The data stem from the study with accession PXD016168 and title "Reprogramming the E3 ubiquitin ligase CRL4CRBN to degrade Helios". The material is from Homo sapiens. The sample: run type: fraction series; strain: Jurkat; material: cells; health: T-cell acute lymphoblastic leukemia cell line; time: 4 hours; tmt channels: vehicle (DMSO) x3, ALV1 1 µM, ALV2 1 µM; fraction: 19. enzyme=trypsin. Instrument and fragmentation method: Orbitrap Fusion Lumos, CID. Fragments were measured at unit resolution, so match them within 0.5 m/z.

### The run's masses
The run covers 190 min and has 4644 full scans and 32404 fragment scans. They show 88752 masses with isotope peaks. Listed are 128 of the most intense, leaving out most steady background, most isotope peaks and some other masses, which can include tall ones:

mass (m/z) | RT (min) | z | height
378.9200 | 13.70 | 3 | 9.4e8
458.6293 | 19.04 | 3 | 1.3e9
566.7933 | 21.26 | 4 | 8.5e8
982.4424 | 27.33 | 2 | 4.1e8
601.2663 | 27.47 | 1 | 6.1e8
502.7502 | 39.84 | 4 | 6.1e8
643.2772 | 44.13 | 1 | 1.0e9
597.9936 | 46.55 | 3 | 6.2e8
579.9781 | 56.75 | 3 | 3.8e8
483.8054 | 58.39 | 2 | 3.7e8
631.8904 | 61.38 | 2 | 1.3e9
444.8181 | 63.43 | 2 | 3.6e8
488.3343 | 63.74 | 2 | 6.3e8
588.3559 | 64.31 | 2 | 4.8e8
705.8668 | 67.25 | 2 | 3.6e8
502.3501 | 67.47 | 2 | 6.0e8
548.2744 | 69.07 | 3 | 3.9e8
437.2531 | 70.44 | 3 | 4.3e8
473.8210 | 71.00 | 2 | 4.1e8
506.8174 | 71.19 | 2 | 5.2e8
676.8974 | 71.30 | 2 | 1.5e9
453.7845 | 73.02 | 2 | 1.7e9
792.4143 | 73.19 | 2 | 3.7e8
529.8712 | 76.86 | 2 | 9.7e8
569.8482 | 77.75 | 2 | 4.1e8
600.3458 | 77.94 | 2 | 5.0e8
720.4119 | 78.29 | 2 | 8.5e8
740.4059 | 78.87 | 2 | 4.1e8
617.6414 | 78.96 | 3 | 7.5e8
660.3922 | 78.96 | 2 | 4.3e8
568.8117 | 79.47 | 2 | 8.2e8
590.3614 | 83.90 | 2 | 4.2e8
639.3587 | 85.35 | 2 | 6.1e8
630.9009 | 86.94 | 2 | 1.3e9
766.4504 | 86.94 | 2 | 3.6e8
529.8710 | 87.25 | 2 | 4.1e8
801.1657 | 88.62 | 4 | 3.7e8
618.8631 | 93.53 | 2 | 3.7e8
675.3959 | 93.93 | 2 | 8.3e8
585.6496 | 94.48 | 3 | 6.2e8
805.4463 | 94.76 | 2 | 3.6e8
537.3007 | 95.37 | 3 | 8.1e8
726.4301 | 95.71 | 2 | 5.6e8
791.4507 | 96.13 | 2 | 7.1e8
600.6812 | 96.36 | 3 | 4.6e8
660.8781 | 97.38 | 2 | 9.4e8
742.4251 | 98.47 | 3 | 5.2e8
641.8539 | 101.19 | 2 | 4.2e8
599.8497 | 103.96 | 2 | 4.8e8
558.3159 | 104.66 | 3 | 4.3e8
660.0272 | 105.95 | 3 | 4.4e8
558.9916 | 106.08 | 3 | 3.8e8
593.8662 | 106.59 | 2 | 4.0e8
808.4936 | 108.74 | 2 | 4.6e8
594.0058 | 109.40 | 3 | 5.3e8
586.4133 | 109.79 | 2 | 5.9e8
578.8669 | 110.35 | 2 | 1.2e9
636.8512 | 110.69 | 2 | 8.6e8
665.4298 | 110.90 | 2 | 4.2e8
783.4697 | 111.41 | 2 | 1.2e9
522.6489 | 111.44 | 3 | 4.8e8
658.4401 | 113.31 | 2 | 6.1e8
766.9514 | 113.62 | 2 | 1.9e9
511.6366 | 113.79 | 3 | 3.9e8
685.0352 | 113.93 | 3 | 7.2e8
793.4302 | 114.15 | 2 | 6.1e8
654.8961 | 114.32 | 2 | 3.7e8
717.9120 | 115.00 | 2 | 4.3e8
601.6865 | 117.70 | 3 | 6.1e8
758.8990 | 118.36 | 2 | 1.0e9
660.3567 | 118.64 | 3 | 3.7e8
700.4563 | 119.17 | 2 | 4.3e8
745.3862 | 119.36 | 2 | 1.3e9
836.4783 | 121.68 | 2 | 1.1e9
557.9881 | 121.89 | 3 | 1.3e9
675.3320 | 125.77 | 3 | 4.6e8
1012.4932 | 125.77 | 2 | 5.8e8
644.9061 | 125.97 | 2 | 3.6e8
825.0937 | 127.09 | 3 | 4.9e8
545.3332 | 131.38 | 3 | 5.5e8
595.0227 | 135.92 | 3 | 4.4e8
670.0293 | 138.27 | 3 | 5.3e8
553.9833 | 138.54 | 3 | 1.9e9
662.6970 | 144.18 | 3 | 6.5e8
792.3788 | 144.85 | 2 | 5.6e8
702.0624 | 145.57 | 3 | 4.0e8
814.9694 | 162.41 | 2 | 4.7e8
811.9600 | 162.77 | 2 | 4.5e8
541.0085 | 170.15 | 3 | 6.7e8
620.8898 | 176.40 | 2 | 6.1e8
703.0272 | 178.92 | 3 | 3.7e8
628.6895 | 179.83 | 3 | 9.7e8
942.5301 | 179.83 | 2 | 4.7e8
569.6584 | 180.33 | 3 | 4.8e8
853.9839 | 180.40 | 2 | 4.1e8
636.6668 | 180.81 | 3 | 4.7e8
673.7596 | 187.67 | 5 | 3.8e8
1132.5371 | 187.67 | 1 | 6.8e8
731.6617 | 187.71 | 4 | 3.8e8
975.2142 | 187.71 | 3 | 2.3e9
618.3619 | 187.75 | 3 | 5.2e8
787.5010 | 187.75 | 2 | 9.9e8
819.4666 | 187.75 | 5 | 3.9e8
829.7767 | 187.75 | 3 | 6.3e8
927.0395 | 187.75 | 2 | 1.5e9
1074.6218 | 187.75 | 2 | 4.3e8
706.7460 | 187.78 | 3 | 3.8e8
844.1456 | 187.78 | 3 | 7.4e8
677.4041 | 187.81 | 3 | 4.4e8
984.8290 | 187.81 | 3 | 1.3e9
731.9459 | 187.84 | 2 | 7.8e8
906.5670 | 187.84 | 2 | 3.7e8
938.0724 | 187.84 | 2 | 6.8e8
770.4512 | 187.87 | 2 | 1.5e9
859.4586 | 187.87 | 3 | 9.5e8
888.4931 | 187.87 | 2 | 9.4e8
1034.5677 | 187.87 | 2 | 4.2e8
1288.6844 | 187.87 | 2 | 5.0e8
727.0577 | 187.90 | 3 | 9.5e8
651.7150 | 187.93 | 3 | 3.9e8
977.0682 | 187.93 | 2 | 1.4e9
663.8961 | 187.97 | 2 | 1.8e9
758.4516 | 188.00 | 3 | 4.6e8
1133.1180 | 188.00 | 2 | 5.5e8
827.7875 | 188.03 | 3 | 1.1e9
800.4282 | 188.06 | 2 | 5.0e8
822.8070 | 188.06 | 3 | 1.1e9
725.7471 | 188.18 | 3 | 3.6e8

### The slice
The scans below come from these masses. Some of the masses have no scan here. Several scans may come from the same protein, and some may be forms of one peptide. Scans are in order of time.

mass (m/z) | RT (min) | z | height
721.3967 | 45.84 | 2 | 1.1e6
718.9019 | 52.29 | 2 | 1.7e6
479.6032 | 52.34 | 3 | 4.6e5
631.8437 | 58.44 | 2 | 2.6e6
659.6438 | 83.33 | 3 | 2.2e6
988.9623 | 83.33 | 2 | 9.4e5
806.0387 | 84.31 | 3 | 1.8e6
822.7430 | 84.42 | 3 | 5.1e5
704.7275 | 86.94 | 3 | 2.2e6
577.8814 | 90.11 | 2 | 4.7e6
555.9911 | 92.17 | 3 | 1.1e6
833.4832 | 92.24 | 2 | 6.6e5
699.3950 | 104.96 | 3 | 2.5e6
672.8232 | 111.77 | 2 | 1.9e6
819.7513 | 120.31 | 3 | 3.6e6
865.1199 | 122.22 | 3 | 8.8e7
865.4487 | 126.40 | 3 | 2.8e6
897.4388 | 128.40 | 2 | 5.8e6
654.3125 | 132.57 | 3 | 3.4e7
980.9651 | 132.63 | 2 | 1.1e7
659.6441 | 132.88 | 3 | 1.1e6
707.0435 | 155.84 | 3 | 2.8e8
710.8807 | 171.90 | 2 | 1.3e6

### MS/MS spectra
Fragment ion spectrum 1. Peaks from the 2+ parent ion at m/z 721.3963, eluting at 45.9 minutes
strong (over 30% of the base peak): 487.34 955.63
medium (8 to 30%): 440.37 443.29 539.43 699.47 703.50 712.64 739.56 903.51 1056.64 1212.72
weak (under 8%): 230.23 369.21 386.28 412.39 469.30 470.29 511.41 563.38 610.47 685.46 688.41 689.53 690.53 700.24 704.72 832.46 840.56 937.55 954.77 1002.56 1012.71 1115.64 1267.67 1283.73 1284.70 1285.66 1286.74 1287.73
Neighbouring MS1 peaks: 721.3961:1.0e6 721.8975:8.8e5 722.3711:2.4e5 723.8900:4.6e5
Peaks accounted for: y3 = 386.28, y4 = 487.34, y6 = 703.50, y7 = 832.46, y8 = 903.51, y9 = 1002.56, y10 = 1115.64, b2 = 440.37, b3 = 539.43, b4 = 610.47, b5 = 739.56, b6 = 840.56, b7 = 955.63, b8 = 1056.64, b10 = 1267.67, y3-NH3 = 369.21, y4-H2O = 469.30, y4-NH3 = 470.29, y6-H2O = 685.46, y8-H2O 2+ = 443.29, b7-H2O = 937.55, a2 = 412.39, a3 = 511.41, p-H2O 2+ = 712.64
ID: (tmt)-PLVAETDTPNR, 99%
From: 3-hydroxy-3-methylglutaryl-coenzyme A reductase (HMGCR, P04035)

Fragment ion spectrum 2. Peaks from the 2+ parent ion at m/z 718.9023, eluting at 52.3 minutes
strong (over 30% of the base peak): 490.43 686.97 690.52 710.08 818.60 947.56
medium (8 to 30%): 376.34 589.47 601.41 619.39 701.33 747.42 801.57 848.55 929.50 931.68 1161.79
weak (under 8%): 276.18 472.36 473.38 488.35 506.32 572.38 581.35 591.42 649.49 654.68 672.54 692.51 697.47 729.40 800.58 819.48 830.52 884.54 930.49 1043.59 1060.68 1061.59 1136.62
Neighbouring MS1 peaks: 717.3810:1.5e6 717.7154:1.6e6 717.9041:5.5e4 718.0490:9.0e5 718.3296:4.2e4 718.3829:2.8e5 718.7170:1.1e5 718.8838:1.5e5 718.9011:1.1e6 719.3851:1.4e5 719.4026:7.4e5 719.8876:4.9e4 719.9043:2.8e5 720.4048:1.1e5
Peaks accounted for: y1 = 376.34, y2 = 490.43, y3 = 589.47, y4 = 690.52, y5 = 818.60, y6 = 931.68, y7 = 1060.68, y8 = 1161.79, y8 2+ = 581.35, b2 = 276.18, b4 = 506.32, b5 = 619.39, b6 = 747.42, b7 = 848.55, b8 = 947.56, b9 = 1061.59, y2-H2O = 472.36, y2-NH3 = 473.38, y4-H2O = 672.54, y5-H2O = 800.58, y5-NH3 = 801.57, b4-H2O = 488.35, b5-H2O = 601.41, b6-H2O = 729.40, b7-H2O = 830.52, b8-H2O = 929.50, a5 = 591.42, p-H2O 2+ = 710.08, y5 isotope = 819.48
ID: FQTEIQTVNK(tmt), 99%
From: Aspartate--tRNA ligase, cytoplasmic (DARS1, P14868)

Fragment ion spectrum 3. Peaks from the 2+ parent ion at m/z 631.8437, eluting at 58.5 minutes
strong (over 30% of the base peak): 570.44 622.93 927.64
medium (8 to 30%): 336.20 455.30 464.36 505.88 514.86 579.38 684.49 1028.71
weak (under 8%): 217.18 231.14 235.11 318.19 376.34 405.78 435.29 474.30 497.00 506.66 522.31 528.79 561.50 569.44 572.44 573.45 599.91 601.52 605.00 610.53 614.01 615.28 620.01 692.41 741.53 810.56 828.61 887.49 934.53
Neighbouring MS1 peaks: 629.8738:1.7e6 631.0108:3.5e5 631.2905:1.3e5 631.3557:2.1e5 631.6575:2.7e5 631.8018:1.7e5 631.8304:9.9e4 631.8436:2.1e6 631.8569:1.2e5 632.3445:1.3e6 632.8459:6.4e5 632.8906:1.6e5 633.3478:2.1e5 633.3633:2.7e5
Peaks accounted for: y3 = 336.20, y4 = 435.29, y6 = 579.38, y7 = 692.41, b4 = 684.49, b5 = 741.53, b6 = 828.61, b7 = 927.64, b8 = 1028.71, y2-H2O = 217.18, y3-H2O = 318.19, b6-H2O = 810.56, p-H2O 2+ = 622.93
ID: (tmt)-VNQIGSVTES, 99%
From: Alpha-enolase (ENO1, P06733) (or a close relative)

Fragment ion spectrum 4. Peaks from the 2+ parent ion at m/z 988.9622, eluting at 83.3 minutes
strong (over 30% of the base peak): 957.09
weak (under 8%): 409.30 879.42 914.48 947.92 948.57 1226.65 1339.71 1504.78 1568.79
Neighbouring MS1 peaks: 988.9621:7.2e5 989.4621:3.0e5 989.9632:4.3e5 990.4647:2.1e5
Peaks accounted for: y3 = 409.30, b8 = 1226.65, b9 = 1339.71, b11 = 1568.79
ID: (tmt)-SC(cam)QAM(ox)FQQINDSFR, 90%
From: Enhancer of mRNA-decapping protein 4 (EDC4, Q6P2E9)

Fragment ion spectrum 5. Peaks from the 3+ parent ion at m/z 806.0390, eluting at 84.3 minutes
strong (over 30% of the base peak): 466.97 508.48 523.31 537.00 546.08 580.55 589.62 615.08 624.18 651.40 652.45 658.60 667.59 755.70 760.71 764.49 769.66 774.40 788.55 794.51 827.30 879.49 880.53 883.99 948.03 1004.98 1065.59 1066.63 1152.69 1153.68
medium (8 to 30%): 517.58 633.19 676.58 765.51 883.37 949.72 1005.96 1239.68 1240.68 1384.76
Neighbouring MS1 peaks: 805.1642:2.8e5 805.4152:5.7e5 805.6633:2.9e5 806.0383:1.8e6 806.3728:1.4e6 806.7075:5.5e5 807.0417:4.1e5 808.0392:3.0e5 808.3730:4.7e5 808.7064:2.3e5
Peaks accounted for: y4 = 523.31, y5 = 651.40, y6 = 764.49, y7 = 879.49, y8 = 1065.59, y9 = 1152.69, y10 = 1239.68, b6 2+ = 466.97, b7 2+ = 517.58, b8 2+ = 546.08, b9 2+ = 589.62, b10 2+ = 633.19, b11 2+ = 676.58, b12 2+ = 769.66, b13 2+ = 827.30, b14 2+ = 883.37, y6 isotope = 765.51, y7 isotope = 880.53, y8 isotope = 1066.63
ID: (tmt)-YDHSEATGSSSWDIQNSFR, 99%
From: Zinc finger protein 32 (ZNF32, P17041)

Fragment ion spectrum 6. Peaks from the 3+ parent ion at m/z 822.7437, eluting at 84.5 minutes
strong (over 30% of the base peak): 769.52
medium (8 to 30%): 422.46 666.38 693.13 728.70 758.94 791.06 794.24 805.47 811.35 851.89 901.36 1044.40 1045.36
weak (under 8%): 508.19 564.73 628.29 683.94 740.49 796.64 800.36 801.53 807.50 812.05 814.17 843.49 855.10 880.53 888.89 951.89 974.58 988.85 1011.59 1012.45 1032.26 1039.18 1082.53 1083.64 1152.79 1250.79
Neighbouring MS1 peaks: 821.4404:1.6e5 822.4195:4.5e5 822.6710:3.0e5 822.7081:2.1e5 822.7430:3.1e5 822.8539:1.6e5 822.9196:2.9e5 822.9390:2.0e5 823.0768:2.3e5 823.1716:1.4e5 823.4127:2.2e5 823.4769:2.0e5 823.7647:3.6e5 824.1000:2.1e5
Peaks accounted for: y6 = 666.38, y8 = 880.53, y9 = 1011.59, y10 = 1082.53, b2 = 508.19, b5 = 843.49, b5 2+ = 422.46, b11 2+ = 693.13, b12 2+ = 728.70, b13 2+ = 794.24, b14 2+ = 851.89, b15 2+ = 901.36, b11-H2O 2+ = 683.94, y9 isotope = 1012.45
ID: (tmt)-YDHVVLGGGQEAMDVTTTSTR, 99%
From: Eukaryotic translation initiation factor 3 subunit I (EIF3I, Q13347)

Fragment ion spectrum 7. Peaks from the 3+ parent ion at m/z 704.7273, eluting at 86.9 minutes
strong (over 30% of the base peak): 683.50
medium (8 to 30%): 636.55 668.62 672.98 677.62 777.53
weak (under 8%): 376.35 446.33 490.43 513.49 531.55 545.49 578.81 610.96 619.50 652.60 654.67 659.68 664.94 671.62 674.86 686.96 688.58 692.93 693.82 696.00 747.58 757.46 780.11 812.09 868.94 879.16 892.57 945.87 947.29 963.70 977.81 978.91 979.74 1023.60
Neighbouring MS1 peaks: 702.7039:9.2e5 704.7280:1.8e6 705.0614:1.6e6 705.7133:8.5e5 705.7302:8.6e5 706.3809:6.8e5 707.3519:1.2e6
Peaks accounted for: y1 = 376.35, y2 = 490.43, y3 = 619.50, y5 = 777.53, y6 = 892.57, y7 = 1023.60, b5 2+ = 545.49, b6 2+ = 610.96, b7 2+ = 668.62, b10 2+ = 812.09, b2-NH3 = 683.50
ID: (tmt)-K(tmt)LM(ox)IEMDGTENK(tmt), 95%
From: Alpha-enolase (ENO1, P06733)

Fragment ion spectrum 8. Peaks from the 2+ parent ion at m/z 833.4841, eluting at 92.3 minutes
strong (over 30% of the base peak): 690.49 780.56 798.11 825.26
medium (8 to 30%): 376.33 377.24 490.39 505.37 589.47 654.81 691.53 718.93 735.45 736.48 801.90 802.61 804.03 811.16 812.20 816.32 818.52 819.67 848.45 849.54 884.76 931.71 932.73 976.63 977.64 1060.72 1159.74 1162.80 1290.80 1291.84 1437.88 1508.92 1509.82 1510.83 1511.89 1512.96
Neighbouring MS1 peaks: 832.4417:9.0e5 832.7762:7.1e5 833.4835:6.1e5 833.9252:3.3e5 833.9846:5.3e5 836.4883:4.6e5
Against scan 2, the neutral mass is about 229.16 Da heavier. The peaks in common include that scan's y1, y2, y3, y4, y5, y6 and y7. Moved by the same mass: that scan's b2 to 505.37, b4 to 735.45, b5 to 848.45, b6 to 976.63, b9 to 1290.80.
Peaks accounted for: y1 = 376.33, y2 = 490.39, y3 = 589.47, y4 = 690.49, y5 = 818.52, y6 = 931.71, y7 = 1060.72, b1 = 377.24, b2 = 505.37, b4 = 735.45, b5 = 848.45, b6 = 976.63, b9 = 1290.80, b8-NH3 = 1159.74, y4 isotope = 691.53
ID: (tmt)-FQTEIQTVNK(tmt), 99%
From: Aspartate--tRNA ligase, cytoplasmic (DARS1, P14868)

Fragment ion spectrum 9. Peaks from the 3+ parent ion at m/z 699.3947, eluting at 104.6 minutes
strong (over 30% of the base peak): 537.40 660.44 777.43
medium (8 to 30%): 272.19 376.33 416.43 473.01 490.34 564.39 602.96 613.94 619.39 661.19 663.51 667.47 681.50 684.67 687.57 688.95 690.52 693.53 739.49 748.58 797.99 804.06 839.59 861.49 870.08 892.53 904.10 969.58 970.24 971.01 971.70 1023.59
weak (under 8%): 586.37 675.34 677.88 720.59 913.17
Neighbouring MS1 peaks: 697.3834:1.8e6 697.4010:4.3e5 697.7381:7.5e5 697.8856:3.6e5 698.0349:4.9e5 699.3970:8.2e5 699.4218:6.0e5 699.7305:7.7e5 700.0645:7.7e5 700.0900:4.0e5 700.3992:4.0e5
Compared with scan 7, the neutral mass is about 16.00 Da lighter. Recurring here: scan 7's y1, y2, y3, y5, y6 and y7. Shifted by that mass, divided by the ion's charge: that scan's b5 2+ to 537.40, b6 2+ to 602.96, b7 2+ to 660.44, b10 2+ to 804.06.
Peaks accounted for: y1 = 376.33, y2 = 490.34, y3 = 619.39, y4 = 720.59, y5 = 777.43, y6 = 892.53, y7 = 1023.59, b3 2+ = 416.43, b4 2+ = 473.01, b5 2+ = 537.40, b6 2+ = 602.96, b7 2+ = 660.44, b8 2+ = 688.95, b9 2+ = 739.49, b10 2+ = 804.06, p-H2O 3+ = 693.53
ID: (tmt)-K(tmt)LMIEMDGTENK(tmt), 99%
From: Alpha-enolase (ENO1, P06733)

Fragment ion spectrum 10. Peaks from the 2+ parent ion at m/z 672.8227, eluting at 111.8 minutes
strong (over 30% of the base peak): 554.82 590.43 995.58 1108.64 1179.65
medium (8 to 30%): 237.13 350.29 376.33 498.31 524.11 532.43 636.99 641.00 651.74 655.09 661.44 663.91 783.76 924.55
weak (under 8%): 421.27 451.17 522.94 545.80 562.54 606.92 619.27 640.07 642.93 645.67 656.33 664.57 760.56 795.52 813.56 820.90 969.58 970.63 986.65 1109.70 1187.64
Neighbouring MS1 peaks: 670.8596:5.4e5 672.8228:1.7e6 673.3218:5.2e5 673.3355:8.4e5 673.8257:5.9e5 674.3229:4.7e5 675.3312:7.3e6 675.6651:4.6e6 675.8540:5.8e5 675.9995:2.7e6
Peaks accounted for: y2 = 237.13, y3 = 350.29, y4 = 421.27, b4 = 795.52, b5 = 924.55, b6 = 995.58, b7 = 1108.64, b8 = 1179.65, y5-H2O = 532.43, p-H2O 2+ = 663.91, b7 isotope = 1109.70
ID: (tmt)-LEYC(cam)EALAM(ox), 99%
From: Aspartate--tRNA ligase, cytoplasmic (DARS1, P14868)

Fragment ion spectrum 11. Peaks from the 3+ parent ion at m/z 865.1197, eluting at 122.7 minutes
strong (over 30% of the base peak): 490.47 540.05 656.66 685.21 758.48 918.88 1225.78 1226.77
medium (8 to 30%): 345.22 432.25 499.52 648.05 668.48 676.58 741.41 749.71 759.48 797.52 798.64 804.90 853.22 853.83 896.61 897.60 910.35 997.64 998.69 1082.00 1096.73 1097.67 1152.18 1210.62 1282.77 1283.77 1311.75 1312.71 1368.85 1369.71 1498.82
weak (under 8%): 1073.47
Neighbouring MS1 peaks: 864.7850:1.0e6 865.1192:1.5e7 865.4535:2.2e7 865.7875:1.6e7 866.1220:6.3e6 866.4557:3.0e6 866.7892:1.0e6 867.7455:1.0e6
Peaks accounted for: y3 = 345.22, y4 = 432.25, y7 = 758.48, y12 = 1311.75, y12 2+ = 656.66, y13 = 1368.85, y13 2+ = 685.21, y14 2+ = 749.71, b4 = 668.48, b5 = 797.52, b6 = 896.61, b7 = 997.64, b7 2+ = 499.52, b8 = 1096.73, b9 = 1225.78, b10 = 1282.77, b13 2+ = 804.90, b15 2+ = 918.88, b18 2+ = 1082.00, b21 2+ = 1210.62, y7-NH3 = 741.41, b18-NH3 2+ = 1073.47, y7 isotope = 759.48, b6 isotope = 897.60, b7 isotope = 998.69, b8 isotope = 1097.67, b9 isotope = 1226.77
ID: (tmt)-VPEIEVTVEGPNNNNPQTSAVR, 90%
From: General transcription factor II-I (GTF2I, P78347)

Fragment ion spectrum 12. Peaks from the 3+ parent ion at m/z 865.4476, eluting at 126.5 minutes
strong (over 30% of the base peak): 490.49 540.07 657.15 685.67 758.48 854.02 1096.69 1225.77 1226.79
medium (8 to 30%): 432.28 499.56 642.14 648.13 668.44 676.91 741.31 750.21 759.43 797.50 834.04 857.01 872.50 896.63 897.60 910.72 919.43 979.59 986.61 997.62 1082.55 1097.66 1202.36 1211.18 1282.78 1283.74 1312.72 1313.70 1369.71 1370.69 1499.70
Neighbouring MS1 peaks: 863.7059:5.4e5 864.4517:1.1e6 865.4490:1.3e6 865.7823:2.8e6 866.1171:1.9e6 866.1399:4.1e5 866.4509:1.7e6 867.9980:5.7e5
Against scan 11, the neutral mass is about 0.98 Da heavier. Recurring here: that scan's b7 2+, b8, b9, b10, y4, y7, y12 2+ and y13 2+.
Peaks accounted for: y4 = 432.28, y7 = 758.48, y8 = 872.50, y9 = 986.61, y12 = 1312.72, y12 2+ = 657.15, y13 = 1369.71, y13 2+ = 685.67, y14 2+ = 750.21, b4 = 668.44, b5 = 797.50, b6 = 896.63, b7 = 997.62, b7 2+ = 499.56, b8 = 1096.69, b9 = 1225.77, b10 = 1282.78, b10 2+ = 642.14, b15 2+ = 919.43, b7-H2O = 979.59, y7 isotope = 759.43, b6 isotope = 897.60, b8 isotope = 1097.66, b9 isotope = 1226.79, b10 isotope = 1283.74, y12 isotope = 1313.70
ID: (tmt)-VPEIEVTVEGPNN(deam)NNPQTSAVR, 55% or (tmt)-VPEIEVTVEGPN(deam)NNNPQTSAVR, 35% or (tmt)-VPEIEVTVEGPNNN(deam)NPQTSAVR, 5%
Too few site-determining ions to place the modification firmly.
From: General transcription factor II-I (GTF2I, P78347)

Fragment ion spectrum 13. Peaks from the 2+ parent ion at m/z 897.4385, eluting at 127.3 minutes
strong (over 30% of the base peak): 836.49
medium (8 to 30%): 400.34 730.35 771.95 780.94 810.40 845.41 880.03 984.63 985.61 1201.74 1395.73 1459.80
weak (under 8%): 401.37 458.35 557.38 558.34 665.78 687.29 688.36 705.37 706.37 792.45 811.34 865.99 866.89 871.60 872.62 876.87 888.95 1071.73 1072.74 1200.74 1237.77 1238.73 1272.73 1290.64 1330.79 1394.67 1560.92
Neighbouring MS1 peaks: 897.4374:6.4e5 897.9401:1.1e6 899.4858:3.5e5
Peaks accounted for: y7 = 810.40, y12 = 1394.67, b2 = 400.34, b6 = 871.60, b7 = 984.63, b8 = 1071.73, b9 = 1200.74, y6-H2O = 705.37, y7-H2O = 792.45, a5 = 730.35, b2 isotope = 401.37, y7 isotope = 811.34
ID: (tmt)-GIPNM(ox)LLSEEETES, 90%
From: Multifunctional methyltransferase subunit TRM112-like protein (TRMT112, Q9UI30)

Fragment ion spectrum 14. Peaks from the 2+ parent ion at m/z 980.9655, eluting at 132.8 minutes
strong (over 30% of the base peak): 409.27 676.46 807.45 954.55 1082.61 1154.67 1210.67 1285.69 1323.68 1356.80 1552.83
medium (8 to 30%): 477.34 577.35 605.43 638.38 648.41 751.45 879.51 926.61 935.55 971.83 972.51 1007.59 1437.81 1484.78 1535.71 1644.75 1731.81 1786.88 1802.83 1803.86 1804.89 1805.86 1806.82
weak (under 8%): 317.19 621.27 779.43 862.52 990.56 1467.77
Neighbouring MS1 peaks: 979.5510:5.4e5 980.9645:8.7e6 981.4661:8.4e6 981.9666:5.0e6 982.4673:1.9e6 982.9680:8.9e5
Compared with scan 4, this peptide measures about 15.99 Da lighter. Recurring here: scan 4's y3. Moved by the same mass: scan 4's b8 to 1210.67, b9 to 1323.68, b11 to 1552.83.
Peaks accounted for: y3 = 409.27, y5 = 638.38, y6 = 751.45, y7 = 879.51, y8 = 1007.59, y9 = 1154.67, y10 = 1285.69, y11 = 1356.80, y12 = 1484.78, y13 = 1644.75, b1 = 317.19, b2 = 477.34, b3 = 605.43, b4 = 676.46, b5 = 807.45, b6 = 954.55, b7 = 1082.61, b8 = 1210.67, b9 = 1323.68, b10 = 1437.81, b11 = 1552.83, b13 = 1786.88, y5-NH3 = 621.27, y7-NH3 = 862.52, y8-NH3 = 990.56, y12-NH3 = 1467.77, b11-NH3 = 1535.71, a3 = 577.35, a4 = 648.41, a5 = 779.43, a6 = 926.61, p-H2O 2+ = 971.83
ID: (tmt)-SC(cam)QAMFQQINDSFR, 99%
From: Enhancer of mRNA-decapping protein 4 (EDC4, Q6P2E9)

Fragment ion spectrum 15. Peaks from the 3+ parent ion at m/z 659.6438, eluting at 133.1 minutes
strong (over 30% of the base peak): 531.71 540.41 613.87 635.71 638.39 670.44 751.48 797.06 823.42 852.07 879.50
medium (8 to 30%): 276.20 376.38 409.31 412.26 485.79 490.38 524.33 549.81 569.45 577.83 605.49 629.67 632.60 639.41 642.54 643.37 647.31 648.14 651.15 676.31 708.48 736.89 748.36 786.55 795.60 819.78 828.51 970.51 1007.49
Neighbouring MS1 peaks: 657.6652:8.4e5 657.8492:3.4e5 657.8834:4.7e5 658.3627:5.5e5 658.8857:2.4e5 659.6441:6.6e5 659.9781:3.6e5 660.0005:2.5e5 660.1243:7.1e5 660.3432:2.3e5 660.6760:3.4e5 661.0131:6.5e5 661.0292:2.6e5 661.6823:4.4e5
Relative to scan 14, this peptide measures about 15.99 Da heavier. The peaks in common include scan 14's b4, y3, y5, y6, y7 and y8. Shifted by that mass: scan 14's b5 to 823.42, b6 to 970.51.
Peaks accounted for: y3 = 409.31, y4 = 524.33, y5 = 638.39, y6 = 751.48, y6 2+ = 376.38, y7 = 879.50, y8 = 1007.49, y9 2+ = 577.83, b4 = 676.31, b5 = 823.42, b6 = 970.51, b7 2+ = 549.81, b8 2+ = 613.87, b9 2+ = 670.44, b12 2+ = 828.51, y10-H2O 2+ = 642.54, y5 isotope = 639.41
ID: (tmt)-SC(cam)QAM(ox)FQQINDSFR, 99%
From: Enhancer of mRNA-decapping protein 4 (EDC4, Q6P2E9)

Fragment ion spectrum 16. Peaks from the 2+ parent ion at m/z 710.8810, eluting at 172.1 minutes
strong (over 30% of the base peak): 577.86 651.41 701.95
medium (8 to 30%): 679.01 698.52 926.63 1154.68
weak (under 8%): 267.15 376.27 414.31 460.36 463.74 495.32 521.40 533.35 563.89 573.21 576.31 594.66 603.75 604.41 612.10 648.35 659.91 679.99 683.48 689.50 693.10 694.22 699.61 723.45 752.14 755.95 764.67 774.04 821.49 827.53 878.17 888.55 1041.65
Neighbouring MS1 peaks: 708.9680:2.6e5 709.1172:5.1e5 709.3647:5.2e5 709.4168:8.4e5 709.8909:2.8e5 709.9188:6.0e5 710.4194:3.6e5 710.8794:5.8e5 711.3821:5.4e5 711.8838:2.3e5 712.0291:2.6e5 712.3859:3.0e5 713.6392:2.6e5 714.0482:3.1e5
Peaks accounted for: y2 = 267.15, y4 = 495.32, y6 = 723.45, b5 = 698.52, b6 = 827.53, b7 = 926.63, b8 = 1041.65, b9 = 1154.68, y5-H2O = 576.31, p-H2O 2+ = 701.95, b5 isotope = 699.61
ID: (tmt)-GNPTVEVDLFT, 99%
From: Alpha-enolase (ENO1, P06733)

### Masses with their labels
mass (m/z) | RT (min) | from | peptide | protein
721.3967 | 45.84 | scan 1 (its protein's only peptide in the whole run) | (tmt)-PLVAETDTPNR | HMGCR (rests on one peptide)
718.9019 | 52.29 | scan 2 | FQTEIQTVNK(tmt) | DARS1
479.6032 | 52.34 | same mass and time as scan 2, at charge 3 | FQTEIQTVNK(tmt) | DARS1
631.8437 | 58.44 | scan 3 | (tmt)-VNQIGSVTES | ENO1 (or a close relative)
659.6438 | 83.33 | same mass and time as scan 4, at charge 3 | (tmt)-SC(cam)QAM(ox)FQQINDSFR | EDC4
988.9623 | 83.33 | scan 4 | (tmt)-SC(cam)QAM(ox)FQQINDSFR | EDC4
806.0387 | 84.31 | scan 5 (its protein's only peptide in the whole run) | (tmt)-YDHSEATGSSSWDIQNSFR | ZNF32 (rests on one peptide)
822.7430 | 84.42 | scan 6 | (tmt)-YDHVVLGGGQEAMDVTTTSTR | EIF3I
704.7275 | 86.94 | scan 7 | (tmt)-K(tmt)LM(ox)IEMDGTENK(tmt) | ENO1
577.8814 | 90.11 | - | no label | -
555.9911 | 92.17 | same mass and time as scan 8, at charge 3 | (tmt)-FQTEIQTVNK(tmt) | DARS1
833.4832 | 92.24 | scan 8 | (tmt)-FQTEIQTVNK(tmt) | DARS1
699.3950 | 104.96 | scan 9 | (tmt)-K(tmt)LMIEMDGTENK(tmt) | ENO1
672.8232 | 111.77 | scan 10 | (tmt)-LEYC(cam)EALAM(ox) | DARS1
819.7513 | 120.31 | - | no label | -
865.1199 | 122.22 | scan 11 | (tmt)-VPEIEVTVEGPNNNNPQTSAVR | GTF2I
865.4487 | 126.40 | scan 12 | (tmt)-VPEIEVTVEGPNN(deam)NNPQTSAVR (site uncertain) | GTF2I
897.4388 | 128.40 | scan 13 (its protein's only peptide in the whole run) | (tmt)-GIPNM(ox)LLSEEETES | TRMT112 (rests on one peptide)
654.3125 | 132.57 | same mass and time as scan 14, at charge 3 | (tmt)-SC(cam)QAMFQQINDSFR | EDC4
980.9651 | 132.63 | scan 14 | (tmt)-SC(cam)QAMFQQINDSFR | EDC4
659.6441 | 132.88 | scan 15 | (tmt)-SC(cam)QAM(ox)FQQINDSFR | EDC4
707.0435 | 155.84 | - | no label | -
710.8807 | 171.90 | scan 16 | (tmt)-GNPTVEVDLFT | ENO1

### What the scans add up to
- Scans 2, 8 and 10: 2 peptides of Aspartate--tRNA ligase, cytoplasmic (DARS1, P14868). These scans cover residues 321-330 and 346-354 of its 501 residues.
- Scans 3, 7, 9 and 16: 3 peptides of Alpha-enolase (ENO1, P06733). These scans cover residues 16-26, 92-103 and 344-353 of its 434 residues. 1 of the peptides could also come from a close relative.